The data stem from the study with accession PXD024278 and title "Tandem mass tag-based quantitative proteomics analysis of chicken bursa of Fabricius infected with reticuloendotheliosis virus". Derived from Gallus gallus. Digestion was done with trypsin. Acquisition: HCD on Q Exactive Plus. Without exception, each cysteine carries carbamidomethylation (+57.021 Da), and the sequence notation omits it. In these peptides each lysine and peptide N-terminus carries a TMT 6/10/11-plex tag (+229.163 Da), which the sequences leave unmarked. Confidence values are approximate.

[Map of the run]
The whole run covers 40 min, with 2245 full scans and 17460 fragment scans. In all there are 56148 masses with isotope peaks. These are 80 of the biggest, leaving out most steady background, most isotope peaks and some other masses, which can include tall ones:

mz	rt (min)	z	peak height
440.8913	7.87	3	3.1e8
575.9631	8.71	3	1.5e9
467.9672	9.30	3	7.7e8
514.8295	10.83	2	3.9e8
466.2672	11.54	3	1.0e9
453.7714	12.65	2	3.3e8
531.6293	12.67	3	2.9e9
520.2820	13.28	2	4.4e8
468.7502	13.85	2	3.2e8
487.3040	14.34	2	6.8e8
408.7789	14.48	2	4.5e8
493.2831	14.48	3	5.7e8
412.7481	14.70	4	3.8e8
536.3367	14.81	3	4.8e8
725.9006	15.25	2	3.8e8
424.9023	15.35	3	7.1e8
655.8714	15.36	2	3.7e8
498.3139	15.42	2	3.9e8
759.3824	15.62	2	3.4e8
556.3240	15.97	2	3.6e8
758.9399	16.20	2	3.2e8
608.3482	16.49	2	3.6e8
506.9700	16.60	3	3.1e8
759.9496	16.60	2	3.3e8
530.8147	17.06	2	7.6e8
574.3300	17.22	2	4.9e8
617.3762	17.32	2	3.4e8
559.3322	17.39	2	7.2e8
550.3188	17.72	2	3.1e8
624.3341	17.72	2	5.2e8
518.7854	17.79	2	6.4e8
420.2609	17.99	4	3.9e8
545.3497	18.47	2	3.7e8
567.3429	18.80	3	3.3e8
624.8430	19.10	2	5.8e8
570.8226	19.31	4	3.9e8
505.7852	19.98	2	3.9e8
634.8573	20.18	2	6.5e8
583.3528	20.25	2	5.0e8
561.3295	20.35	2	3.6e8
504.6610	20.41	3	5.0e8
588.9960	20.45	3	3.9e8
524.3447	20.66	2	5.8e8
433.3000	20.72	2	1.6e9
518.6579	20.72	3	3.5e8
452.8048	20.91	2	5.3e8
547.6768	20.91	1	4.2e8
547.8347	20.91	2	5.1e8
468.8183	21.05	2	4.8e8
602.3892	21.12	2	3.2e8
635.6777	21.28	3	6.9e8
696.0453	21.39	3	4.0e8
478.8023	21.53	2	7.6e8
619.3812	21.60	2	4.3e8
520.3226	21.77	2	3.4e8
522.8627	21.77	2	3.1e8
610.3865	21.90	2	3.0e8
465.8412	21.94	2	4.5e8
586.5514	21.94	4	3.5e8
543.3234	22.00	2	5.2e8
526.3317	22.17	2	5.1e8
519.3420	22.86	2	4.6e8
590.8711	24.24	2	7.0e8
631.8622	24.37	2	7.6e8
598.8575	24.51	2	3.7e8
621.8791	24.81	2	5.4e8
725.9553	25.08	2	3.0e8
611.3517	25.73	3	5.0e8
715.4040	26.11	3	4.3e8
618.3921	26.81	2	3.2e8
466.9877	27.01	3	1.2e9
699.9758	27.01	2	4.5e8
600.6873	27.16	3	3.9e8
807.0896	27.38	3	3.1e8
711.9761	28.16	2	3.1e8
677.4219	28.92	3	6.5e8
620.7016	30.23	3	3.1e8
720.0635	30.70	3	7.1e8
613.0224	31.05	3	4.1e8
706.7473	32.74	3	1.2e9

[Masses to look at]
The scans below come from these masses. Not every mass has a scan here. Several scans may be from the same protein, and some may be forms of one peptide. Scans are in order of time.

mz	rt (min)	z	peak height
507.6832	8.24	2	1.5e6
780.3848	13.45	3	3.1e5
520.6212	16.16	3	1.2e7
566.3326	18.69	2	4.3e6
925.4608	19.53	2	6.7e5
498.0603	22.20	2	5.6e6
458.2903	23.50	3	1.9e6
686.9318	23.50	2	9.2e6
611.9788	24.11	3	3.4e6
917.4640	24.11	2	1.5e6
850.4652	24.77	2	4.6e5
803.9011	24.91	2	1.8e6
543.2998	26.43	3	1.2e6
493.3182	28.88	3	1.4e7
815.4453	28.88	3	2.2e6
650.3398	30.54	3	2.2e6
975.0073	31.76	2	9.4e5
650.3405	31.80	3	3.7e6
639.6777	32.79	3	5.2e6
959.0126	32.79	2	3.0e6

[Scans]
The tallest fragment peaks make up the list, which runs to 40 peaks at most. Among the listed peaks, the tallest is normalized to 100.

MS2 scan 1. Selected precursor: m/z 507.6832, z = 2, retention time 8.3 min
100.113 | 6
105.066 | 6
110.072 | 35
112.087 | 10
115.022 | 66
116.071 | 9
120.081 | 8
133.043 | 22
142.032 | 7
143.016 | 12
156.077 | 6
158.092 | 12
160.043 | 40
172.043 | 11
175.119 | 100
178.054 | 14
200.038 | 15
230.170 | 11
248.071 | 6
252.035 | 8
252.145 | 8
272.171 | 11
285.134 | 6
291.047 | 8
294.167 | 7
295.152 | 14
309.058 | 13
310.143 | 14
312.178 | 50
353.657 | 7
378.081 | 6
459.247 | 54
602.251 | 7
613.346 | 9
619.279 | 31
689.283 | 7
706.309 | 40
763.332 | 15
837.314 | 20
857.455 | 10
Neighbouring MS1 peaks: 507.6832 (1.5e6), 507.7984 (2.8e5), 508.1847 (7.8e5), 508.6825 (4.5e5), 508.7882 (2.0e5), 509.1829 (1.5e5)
Interpretation: no peptide assigned

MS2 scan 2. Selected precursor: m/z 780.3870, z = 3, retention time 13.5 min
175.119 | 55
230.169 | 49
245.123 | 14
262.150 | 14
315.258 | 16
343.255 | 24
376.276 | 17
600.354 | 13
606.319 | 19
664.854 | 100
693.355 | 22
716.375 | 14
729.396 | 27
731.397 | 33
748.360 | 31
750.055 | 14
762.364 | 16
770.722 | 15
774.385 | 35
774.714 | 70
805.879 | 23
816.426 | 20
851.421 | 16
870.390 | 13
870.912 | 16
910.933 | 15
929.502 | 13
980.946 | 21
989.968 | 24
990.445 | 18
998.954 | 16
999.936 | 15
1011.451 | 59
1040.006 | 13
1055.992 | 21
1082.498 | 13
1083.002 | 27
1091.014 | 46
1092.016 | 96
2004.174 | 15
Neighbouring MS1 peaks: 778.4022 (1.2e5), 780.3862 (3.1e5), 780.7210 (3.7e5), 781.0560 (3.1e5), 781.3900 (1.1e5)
Interpretation: LQEESLRQDCASSSASVSR
Confidence: secure
From: SLAIN motif-containing protein-like (LOC100859468, A0A8V0YHX2)
Assigned peaks: 175.119 is y_1; 262.150 is y_2; 606.319 is y_6; 693.355 is y_7; 851.421 is y_9; 1011.451 is y_10; 762.364 is y_14++; 805.879 is y_15++; 998.954 is y_18++; 343.255 is b_1; 600.354 is b_3; 729.396 is b_4; 816.426 is b_5; 929.502 is b_6; 664.854 is b_9++; 910.933 is b_14++; 989.968 is b_16++; 245.123 is y_2-NH3; 990.445 is y_18-NH3++; 315.258 is a_1; 774.385 is p-H2O+++; 774.714 is p-NH3+++; 230.169 is whole tag

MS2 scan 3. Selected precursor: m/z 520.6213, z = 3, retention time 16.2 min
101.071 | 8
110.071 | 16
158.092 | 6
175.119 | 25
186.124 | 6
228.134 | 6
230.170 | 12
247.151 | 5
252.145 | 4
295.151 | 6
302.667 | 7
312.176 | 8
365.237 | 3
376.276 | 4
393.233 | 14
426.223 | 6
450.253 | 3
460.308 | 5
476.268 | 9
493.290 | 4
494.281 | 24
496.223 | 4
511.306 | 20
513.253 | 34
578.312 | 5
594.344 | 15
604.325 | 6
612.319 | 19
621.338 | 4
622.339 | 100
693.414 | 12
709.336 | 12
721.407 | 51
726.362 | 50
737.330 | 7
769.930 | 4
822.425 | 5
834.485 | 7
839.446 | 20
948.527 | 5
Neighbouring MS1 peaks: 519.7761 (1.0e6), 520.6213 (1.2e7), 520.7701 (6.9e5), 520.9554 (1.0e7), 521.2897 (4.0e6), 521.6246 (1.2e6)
Interpretation: YTQVLNVSNHR
Confidence: secure
From: Proto-oncogene c-Rel (REL, P16236)
Assigned peaks: 175.119 is y_1; 312.176 is y_2; 426.223 is y_3; 513.253 is y_4; 612.319 is y_5; 726.362 is y_6; 839.446 is y_7; 393.233 is b_1; 494.281 is b_2; 622.339 is b_3; 721.407 is b_4; 834.485 is b_5; 948.527 is b_6; 158.092 is y_1-NH3; 295.151 is y_2-NH3; 496.223 is y_4-NH3; 709.336 is y_6-NH3; 822.425 is y_7-NH3; 476.268 is b_2-H2O; 604.325 is b_3-H2O; 365.237 is a_1; 594.344 is a_3; 693.414 is a_4; 228.134 is int(QV); 101.071 is imm(Q); 110.071 is imm(H); 230.170 is whole tag

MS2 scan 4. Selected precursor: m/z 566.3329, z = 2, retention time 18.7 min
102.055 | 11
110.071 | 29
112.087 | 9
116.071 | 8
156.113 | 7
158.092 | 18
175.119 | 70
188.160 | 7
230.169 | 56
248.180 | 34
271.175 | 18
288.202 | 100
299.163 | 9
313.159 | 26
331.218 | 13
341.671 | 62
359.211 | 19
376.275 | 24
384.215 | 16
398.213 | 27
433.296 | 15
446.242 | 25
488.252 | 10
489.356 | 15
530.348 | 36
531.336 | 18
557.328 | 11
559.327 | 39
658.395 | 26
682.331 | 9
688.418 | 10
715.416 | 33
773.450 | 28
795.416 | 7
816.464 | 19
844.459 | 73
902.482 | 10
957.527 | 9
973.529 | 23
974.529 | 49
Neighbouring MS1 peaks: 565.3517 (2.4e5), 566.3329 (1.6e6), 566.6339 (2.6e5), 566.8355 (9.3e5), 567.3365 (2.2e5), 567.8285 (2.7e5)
Interpretation: ESIVGEIR
Confidence: secure
From: ITPR interacting domain containing 2 (SSFA2, A0A8V0ZVK6)
Assigned peaks: 175.119 is y_1; 288.202 is y_2; 773.450 is y_7; 359.211 is b_1; 446.242 is b_2; 559.327 is b_3; 658.395 is b_4; 715.416 is b_5; 844.459 is b_6; 158.092 is y_1-NH3; 271.175 is y_2-NH3; 331.218 is a_1; 531.336 is a_3; 816.464 is a_6; 557.328 is p-H2O++; 102.055 is imm(E); 112.087 is imm(R-NH3); 230.169 is whole tag

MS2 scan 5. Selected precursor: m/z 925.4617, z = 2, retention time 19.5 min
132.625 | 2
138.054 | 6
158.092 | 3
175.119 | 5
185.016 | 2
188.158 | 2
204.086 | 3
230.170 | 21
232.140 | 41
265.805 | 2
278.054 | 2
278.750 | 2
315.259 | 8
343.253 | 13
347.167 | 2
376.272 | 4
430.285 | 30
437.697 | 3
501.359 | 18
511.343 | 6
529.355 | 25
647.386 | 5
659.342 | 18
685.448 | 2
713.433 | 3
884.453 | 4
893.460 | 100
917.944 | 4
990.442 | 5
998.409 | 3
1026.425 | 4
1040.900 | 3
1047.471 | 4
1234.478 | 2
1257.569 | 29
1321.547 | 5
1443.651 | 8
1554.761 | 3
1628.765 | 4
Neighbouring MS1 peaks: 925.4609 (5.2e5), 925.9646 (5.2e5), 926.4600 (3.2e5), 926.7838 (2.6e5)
Interpretation: LSVPSM(ox)SEDNVVDGR
Confidence: secure
From: U5 small nuclear ribonucleoprotein TSSC4 (TSSC4, A0A8V0ZR81)
Assigned peaks: 175.119 is y_1; 232.140 is y_2; 347.167 is y_3; 659.342 is y_6; 990.442 is y_9; 1321.547 is y_12; 343.253 is b_1; 430.285 is b_2; 529.355 is b_3; 713.433 is b_5; 158.092 is y_1-NH3; 1257.569 is y_12-CH4SO; 511.343 is b_3-H2O; 315.259 is a_1; 501.359 is a_3; 893.460 is p-CH4SO++; 230.170 is whole tag

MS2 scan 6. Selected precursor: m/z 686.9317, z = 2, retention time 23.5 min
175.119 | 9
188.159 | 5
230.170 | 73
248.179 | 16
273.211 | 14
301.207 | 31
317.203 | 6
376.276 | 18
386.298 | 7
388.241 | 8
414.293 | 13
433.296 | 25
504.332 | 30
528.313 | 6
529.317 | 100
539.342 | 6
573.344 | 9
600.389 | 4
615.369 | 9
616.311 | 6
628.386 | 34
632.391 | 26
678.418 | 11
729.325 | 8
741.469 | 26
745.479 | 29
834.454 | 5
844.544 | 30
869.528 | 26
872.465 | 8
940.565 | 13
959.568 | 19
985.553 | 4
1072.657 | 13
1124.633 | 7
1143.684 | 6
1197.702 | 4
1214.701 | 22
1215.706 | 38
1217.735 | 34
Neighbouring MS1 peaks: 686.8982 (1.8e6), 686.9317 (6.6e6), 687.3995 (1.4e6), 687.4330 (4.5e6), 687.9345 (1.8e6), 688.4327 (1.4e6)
Interpretation: ALDVIQAGK
Confidence: secure
From: DnaJ homolog subfamily C member 8 (DNAJC8, F1ND15)
Assigned peaks: 376.276 is y_1; 433.296 is y_2; 504.332 is y_3; 632.391 is y_4; 745.479 is y_5; 844.544 is y_6; 959.568 is y_7; 1072.657 is y_8; 301.207 is b_1; 414.293 is b_2; 529.317 is b_3; 628.386 is b_4; 741.469 is b_5; 869.528 is b_6; 940.565 is b_7; 615.369 is y_4-NH3; 528.313 is y_8-NH3++; 273.211 is a_1; 386.298 is a_2; 600.389 is a_4; 678.418 is p-NH3++; 230.170 is whole tag

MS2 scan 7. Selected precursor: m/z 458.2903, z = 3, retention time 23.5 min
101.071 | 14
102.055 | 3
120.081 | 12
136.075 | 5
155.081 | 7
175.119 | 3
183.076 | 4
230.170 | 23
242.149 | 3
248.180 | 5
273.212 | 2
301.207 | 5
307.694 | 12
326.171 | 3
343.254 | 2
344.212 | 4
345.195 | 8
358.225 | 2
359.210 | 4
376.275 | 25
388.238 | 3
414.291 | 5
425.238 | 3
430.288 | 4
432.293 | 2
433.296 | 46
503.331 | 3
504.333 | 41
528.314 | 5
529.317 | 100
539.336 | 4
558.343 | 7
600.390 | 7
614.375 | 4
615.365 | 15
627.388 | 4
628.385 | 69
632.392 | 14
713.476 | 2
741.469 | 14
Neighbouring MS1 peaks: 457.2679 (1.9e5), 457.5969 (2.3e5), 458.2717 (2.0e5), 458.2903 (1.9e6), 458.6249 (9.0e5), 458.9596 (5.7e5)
The same neutral mass as scan 6, in a different charge state and at about the same time. The peaks in common include that scan's b_2, b_3, b_4, b_5, y_1, y_2, y_3 and y_4.
Interpretation: ALDVIQAGK
Confidence: secure
From: DnaJ homolog subfamily C member 8 (DNAJC8, F1ND15)
Assigned peaks: 376.275 is y_1; 433.296 is y_2; 504.333 is y_3; 632.392 is y_4; 358.225 is y_8+++; 301.207 is b_1; 414.291 is b_2; 529.317 is b_3; 628.385 is b_4; 741.469 is b_5; 615.365 is y_4-NH3; 528.314 is y_8-NH3++; 273.212 is a_1; 600.390 is a_4; 713.476 is a_5; 242.149 is int(IQ); 101.071 is imm(Q); 230.170 is whole tag

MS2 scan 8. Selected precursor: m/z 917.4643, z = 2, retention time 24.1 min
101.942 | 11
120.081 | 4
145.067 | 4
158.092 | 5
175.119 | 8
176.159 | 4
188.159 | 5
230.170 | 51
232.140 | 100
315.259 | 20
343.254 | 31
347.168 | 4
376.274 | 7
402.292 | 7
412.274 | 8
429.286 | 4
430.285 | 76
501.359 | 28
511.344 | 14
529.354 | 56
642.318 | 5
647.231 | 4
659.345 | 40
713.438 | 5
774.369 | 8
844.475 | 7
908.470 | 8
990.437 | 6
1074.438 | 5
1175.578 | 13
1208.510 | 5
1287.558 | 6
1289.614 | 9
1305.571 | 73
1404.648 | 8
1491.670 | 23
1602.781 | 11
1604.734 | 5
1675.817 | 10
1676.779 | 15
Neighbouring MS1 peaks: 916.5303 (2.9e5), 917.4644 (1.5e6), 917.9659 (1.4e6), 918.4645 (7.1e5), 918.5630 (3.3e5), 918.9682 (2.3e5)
Relative to scan 5, this peptide measures about 15.99 Da lighter. The peaks in common include that scan's b_2, b_3, b_5, y_1, y_2, y_3, y_6 and y_9. Shifted by that mass: that scan's y_12 to 1305.571.
Interpretation: LSVPSMSEDNVVDGR
Confidence: secure
From: U5 small nuclear ribonucleoprotein TSSC4 (TSSC4, A0A8V0ZR81)
Assigned peaks: 175.119 is y_1; 232.140 is y_2; 347.168 is y_3; 659.345 is y_6; 774.369 is y_7; 990.437 is y_9; 1208.510 is y_11; 1305.571 is y_12; 1404.648 is y_13; 1491.670 is y_14; 343.254 is b_1; 430.285 is b_2; 529.354 is b_3; 713.438 is b_5; 844.475 is b_6; 1175.578 is b_9; 1289.614 is b_10; 1602.781 is b_13; 158.092 is y_1-NH3; 642.318 is y_6-NH3; 1287.558 is y_12-H2O; 412.274 is b_2-H2O; 511.344 is b_3-H2O; 315.259 is a_1; 402.292 is a_2; 501.359 is a_3; 647.231 is int(PSMSED); 230.170 is whole tag

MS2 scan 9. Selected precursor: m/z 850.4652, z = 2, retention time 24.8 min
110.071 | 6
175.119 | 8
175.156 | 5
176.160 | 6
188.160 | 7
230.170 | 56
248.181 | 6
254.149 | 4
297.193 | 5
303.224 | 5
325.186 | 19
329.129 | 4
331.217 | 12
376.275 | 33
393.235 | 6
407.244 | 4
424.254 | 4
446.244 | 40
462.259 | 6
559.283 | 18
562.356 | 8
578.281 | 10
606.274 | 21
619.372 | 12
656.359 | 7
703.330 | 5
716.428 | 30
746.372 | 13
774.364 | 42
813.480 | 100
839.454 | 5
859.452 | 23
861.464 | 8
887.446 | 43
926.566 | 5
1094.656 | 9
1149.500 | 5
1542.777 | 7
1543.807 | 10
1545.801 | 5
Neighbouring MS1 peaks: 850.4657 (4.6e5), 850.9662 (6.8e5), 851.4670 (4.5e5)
Interpretation: TDCPALPPGWK
Confidence: secure
From: Methyl-CpG binding domain protein 2 (MBD2, A0A8V0YGD8)
Assigned peaks: 376.275 is y_1; 562.356 is y_2; 619.372 is y_3; 716.428 is y_4; 813.480 is y_5; 407.244 is y_5++; 926.566 is y_6; 1094.656 is y_8; 331.217 is b_1; 446.244 is b_2; 606.274 is b_3; 703.330 is b_4; 774.364 is b_5; 887.446 is b_6; 303.224 is a_1; 578.281 is a_3; 746.372 is a_5; 859.452 is a_6; 329.129 is int(CPA); 230.170 is whole tag

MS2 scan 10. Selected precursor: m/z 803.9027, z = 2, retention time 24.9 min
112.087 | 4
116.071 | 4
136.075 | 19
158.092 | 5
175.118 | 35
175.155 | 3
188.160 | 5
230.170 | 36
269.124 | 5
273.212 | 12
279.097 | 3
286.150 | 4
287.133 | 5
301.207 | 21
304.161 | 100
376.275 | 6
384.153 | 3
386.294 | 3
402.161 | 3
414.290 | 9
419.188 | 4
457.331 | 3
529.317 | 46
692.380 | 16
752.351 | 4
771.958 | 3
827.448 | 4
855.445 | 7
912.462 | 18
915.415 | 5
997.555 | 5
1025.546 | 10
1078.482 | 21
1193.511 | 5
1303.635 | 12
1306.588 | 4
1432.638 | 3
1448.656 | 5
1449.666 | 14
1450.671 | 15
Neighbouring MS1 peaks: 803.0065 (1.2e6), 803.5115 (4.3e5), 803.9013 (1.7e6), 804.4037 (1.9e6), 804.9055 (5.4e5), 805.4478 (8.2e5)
Interpretation: ALDYYGLYDER
Confidence: secure
From: Putative RNA-binding protein 15B (RBM15B, A0A8V1A818)
Assigned peaks: 175.118 is y_1; 304.161 is y_2; 419.188 is y_3; 752.351 is y_6; 915.415 is y_7; 1078.482 is y_8; 1193.511 is y_9; 1306.588 is y_10; 301.207 is b_1; 414.290 is b_2; 529.317 is b_3; 692.380 is b_4; 855.445 is b_5; 912.462 is b_6; 1025.546 is b_7; 1303.635 is b_9; 158.092 is y_1-NH3; 286.150 is y_2-H2O; 287.133 is y_2-NH3; 402.161 is y_3-NH3; 273.212 is a_1; 386.294 is a_2; 827.448 is a_5; 997.555 is a_7; 279.097 is int(DY); 384.153 is int(YYG); 112.087 is imm(R-NH3); 136.075 is imm(Y); 230.170 is whole tag

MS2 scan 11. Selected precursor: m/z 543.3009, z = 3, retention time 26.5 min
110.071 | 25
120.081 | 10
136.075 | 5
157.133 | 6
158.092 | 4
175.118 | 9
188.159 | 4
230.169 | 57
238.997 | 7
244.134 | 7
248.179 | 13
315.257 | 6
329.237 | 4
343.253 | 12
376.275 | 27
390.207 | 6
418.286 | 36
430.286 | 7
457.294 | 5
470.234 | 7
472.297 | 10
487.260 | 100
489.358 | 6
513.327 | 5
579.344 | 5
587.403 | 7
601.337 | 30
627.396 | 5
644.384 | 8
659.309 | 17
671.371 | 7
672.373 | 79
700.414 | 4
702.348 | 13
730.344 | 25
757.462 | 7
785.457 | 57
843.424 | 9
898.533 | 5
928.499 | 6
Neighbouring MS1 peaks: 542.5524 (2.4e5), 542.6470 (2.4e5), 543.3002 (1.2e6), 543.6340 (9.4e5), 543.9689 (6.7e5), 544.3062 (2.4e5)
Interpretation: LEEALLAGDPAGSR
Confidence: secure
From: Methyl-CpG binding domain protein 2 (MBD2, A0A8V0YGD8)
Assigned peaks: 175.118 is y_1; 390.207 is y_4; 487.260 is y_5; 244.134 is y_5++; 659.309 is y_7; 730.344 is y_8; 843.424 is y_9; 343.253 is b_1; 472.297 is b_2; 601.337 is b_3; 672.373 is b_4; 785.457 is b_5; 898.533 is b_6; 158.092 is y_1-NH3; 470.234 is y_5-NH3; 315.257 is a_1; 757.462 is a_5; 230.169 is whole tag

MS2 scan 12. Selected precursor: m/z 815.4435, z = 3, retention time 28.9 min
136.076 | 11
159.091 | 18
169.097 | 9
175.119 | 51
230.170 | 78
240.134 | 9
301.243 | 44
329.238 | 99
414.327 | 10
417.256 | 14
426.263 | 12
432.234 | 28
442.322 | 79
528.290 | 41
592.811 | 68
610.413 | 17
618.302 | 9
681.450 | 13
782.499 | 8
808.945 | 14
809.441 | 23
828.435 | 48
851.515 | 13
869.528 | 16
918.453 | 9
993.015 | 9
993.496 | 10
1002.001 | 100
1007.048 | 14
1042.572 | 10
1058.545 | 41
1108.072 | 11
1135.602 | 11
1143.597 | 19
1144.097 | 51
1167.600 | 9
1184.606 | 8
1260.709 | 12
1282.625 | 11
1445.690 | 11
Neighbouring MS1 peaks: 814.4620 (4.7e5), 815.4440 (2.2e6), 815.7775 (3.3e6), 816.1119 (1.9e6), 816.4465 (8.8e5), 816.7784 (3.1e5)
Interpretation: VLPAATSIYDEARPIGEAWR
Confidence: secure
From: Docking protein 1 (DOK1, A0A1D5PZ39)
Assigned peaks: 175.119 is y_1; 432.234 is y_3; 618.302 is y_5; 828.435 is y_7; 528.290 is y_9++; 1184.606 is y_10; 592.811 is y_10++; 1002.001 is y_18++; 1058.545 is y_19++; 329.238 is b_1; 442.322 is b_2; 610.413 is b_4; 681.450 is b_5; 782.499 is b_6; 869.528 is b_7; 1260.709 is b_10; 808.945 is b_13++; 1007.048 is b_17++; 1042.572 is b_18++; 1135.602 is b_19++; 1282.625 is y_11-NH3; 1445.690 is y_12-NH3; 993.496 is y_18-NH3++; 851.515 is b_7-H2O; 301.243 is a_1; 414.327 is a_2; 809.441 is p-H2O+++; 169.097 is int(PA); 240.134 is int(PAA); 136.076 is imm(Y); 159.091 is imm(W); 230.170 is whole tag

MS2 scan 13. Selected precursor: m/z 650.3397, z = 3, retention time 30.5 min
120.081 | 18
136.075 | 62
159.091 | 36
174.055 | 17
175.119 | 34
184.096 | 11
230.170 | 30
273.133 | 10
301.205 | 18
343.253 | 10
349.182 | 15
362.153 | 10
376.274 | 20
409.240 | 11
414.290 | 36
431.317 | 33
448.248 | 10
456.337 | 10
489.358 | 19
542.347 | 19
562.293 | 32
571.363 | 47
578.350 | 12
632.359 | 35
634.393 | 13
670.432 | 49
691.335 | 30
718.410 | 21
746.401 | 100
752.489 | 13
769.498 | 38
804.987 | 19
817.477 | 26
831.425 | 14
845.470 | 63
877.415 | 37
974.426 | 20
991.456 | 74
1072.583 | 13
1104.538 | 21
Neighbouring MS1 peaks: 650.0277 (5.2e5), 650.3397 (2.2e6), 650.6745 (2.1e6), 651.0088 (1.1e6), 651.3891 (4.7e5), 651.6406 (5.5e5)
Interpretation: AIW(diox)NVINWENVSSR
Confidence: probable
From: a variant or close relative of Superoxide dismutase (MNSOD, Q9DDJ1)
Assigned peaks: 175.119 is y_1; 349.182 is y_3; 448.248 is y_4; 562.293 is y_5; 691.335 is y_6; 877.415 is y_7; 991.456 is y_8; 1104.538 is y_9; 301.205 is b_1; 414.290 is b_2; 632.359 is b_3; 746.401 is b_4; 845.470 is b_5; 273.133 is y_5-NH3++; 974.426 is y_8-NH3; 718.410 is a_4; 817.477 is a_5; 159.091 is imm(W); 230.170 is whole tag

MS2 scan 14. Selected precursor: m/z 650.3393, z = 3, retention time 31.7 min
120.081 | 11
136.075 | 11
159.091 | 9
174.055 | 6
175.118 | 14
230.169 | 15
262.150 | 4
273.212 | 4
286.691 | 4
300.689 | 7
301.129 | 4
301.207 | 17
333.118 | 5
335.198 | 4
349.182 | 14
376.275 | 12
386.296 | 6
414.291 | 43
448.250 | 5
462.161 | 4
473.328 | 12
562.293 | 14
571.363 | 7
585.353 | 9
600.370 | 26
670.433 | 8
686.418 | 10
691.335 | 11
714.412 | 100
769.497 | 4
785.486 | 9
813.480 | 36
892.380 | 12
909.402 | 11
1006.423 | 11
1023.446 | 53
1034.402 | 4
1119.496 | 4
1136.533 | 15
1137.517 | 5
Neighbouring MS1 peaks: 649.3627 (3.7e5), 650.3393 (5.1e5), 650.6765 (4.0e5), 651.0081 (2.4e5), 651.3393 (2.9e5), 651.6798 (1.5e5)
The same precursor as scan 13. A modification may sit on another residue here, which would move the fragments between the two sites. The peaks in common include scan 13's b_1, b_2, y_1, y_3, y_4, y_5 and y_6.
Interpretation: AIWNVINW(diox)ENVSSR
Confidence: probable
From: a variant or close relative of Superoxide dismutase (MNSOD, Q9DDJ1)
Assigned peaks: 175.118 is y_1; 262.150 is y_2; 349.182 is y_3; 448.250 is y_4; 562.293 is y_5; 691.335 is y_6; 909.402 is y_7; 1023.446 is y_8; 1136.533 is y_9; 301.207 is b_1; 414.291 is b_2; 600.370 is b_3; 714.412 is b_4; 813.480 is b_5; 892.380 is y_7-NH3; 1006.423 is y_8-NH3; 1119.496 is y_9-NH3; 273.212 is a_1; 386.296 is a_2; 686.418 is a_4; 785.486 is a_5; 301.129 is int(WN); 333.118 is int(NW(diox)); 462.161 is int(NW(diox)E); 159.091 is imm(W); 230.169 is whole tag

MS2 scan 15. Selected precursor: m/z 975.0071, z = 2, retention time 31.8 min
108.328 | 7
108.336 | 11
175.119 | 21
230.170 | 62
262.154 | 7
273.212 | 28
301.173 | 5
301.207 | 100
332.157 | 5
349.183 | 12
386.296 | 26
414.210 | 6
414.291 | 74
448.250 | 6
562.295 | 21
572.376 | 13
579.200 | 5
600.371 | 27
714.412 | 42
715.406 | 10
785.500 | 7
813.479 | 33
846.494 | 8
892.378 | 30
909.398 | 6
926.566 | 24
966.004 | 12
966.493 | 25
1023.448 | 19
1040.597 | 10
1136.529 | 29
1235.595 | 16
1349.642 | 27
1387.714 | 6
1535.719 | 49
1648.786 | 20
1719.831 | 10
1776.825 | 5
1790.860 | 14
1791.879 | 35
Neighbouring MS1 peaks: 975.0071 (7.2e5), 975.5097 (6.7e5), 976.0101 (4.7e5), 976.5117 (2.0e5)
The same neutral mass as scan 13, in a different charge state. A modification may sit on another residue here, which would move the fragments between the two sites. The peaks in common include scan 13's b_1, b_2, y_1, y_3, y_4 and y_5.
Interpretation: AIWNVINW(diox)ENVSSR
Confidence: probable
From: a variant or close relative of Superoxide dismutase (MNSOD, Q9DDJ1)
Assigned peaks: 175.119 is y_1; 262.154 is y_2; 349.183 is y_3; 448.250 is y_4; 562.295 is y_5; 909.398 is y_7; 1023.448 is y_8; 1136.529 is y_9; 1235.595 is y_10; 1349.642 is y_11; 1535.719 is y_12; 1648.786 is y_13; 301.207 is b_1; 414.291 is b_2; 600.371 is b_3; 714.412 is b_4; 813.479 is b_5; 926.566 is b_6; 1040.597 is b_7; 1387.714 is b_9; 332.157 is y_3-NH3; 892.378 is y_7-NH3; 273.212 is a_1; 386.296 is a_2; 572.376 is a_3; 966.004 is p-H2O++; 966.493 is p-NH3++; 414.210 is int(IWN); 230.170 is whole tag

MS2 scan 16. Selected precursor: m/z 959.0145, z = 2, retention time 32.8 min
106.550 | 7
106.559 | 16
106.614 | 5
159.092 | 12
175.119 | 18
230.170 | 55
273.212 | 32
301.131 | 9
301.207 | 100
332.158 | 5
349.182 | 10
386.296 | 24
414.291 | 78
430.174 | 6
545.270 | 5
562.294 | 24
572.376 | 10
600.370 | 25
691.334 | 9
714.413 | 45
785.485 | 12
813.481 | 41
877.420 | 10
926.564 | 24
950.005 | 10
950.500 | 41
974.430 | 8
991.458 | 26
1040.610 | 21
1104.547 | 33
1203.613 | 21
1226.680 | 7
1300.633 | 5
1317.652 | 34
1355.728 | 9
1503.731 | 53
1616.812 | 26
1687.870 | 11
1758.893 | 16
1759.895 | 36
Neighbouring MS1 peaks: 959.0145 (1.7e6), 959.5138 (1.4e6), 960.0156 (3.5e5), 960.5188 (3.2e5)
Compared with scan 14, this peptide measures about 31.98 Da lighter. The peaks in common include that scan's b_2, b_3, b_4, b_5, y_1, y_3, y_5 and y_6. Shifted by that mass: that scan's y_7 to 877.420, y_8 to 991.458, y_9 to 1104.547.
Interpretation: AIWNVINWENVSSR
Confidence: secure
From: a variant or close relative of Superoxide dismutase (MNSOD, Q9DDJ1)
Assigned peaks: 175.119 is y_1; 349.182 is y_3; 562.294 is y_5; 691.334 is y_6; 877.420 is y_7; 991.458 is y_8; 1104.547 is y_9; 1203.613 is y_10; 1317.652 is y_11; 1503.731 is y_12; 1616.812 is y_13; 301.207 is b_1; 414.291 is b_2; 600.370 is b_3; 714.413 is b_4; 813.481 is b_5; 926.564 is b_6; 1040.610 is b_7; 1226.680 is b_8; 1355.728 is b_9; 332.158 is y_3-NH3; 545.270 is y_5-NH3; 974.430 is y_8-NH3; 1300.633 is y_11-NH3; 273.212 is a_1; 386.296 is a_2; 572.376 is a_3; 785.485 is a_5; 950.005 is p-H2O++; 950.500 is p-NH3++; 301.131 is int(WN); 430.174 is int(NWE); 159.092 is imm(W); 230.170 is whole tag

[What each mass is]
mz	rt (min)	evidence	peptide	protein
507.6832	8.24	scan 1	no label	-
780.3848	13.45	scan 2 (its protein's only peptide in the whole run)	LQEESLRQDCASSSASVSR	SLAIN motif-containing protein-like (A0A8V0YHX2) (rests on one peptide)
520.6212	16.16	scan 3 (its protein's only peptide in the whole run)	YTQVLNVSNHR	REL (rests on one peptide)
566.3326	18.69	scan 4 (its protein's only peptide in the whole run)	ESIVGEIR	SSFA2 (rests on one peptide)
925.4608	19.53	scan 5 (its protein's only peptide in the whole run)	LSVPSM(ox)SEDNVVDGR	TSSC4 (rests on one peptide)
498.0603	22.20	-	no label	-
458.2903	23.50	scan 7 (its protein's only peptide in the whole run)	ALDVIQAGK	DNAJC8 (rests on one peptide)
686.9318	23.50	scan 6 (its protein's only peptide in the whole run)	ALDVIQAGK	DNAJC8 (rests on one peptide)
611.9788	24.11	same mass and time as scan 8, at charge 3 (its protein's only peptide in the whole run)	LSVPSMSEDNVVDGR	TSSC4 (rests on one peptide)
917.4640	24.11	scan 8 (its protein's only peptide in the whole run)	LSVPSMSEDNVVDGR	TSSC4 (rests on one peptide)
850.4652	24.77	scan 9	TDCPALPPGWK	MBD2
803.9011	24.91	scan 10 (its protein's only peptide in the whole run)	ALDYYGLYDER	RBM15B (rests on one peptide)
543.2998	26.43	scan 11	LEEALLAGDPAGSR	MBD2
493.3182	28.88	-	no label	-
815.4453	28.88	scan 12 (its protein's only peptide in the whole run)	VLPAATSIYDEARPIGEAWR	DOK1 (rests on one peptide)
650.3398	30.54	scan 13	AIW(diox)NVINWENVSSR	a variant or close relative of MNSOD
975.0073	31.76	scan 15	AIWNVINW(diox)ENVSSR	a variant or close relative of MNSOD
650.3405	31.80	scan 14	AIWNVINW(diox)ENVSSR	a variant or close relative of MNSOD
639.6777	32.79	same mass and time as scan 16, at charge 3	AIWNVINWENVSSR	a variant or close relative of MNSOD
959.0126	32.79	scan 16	AIWNVINWENVSSR	a variant or close relative of MNSOD

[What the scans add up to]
- Scans 9 and 11: 2 peptides of Methyl-CpG binding domain protein 2 (MBD2, A0A8V0YGD8). These scans cover residues 7-17 and 240-253 of its 281 residues.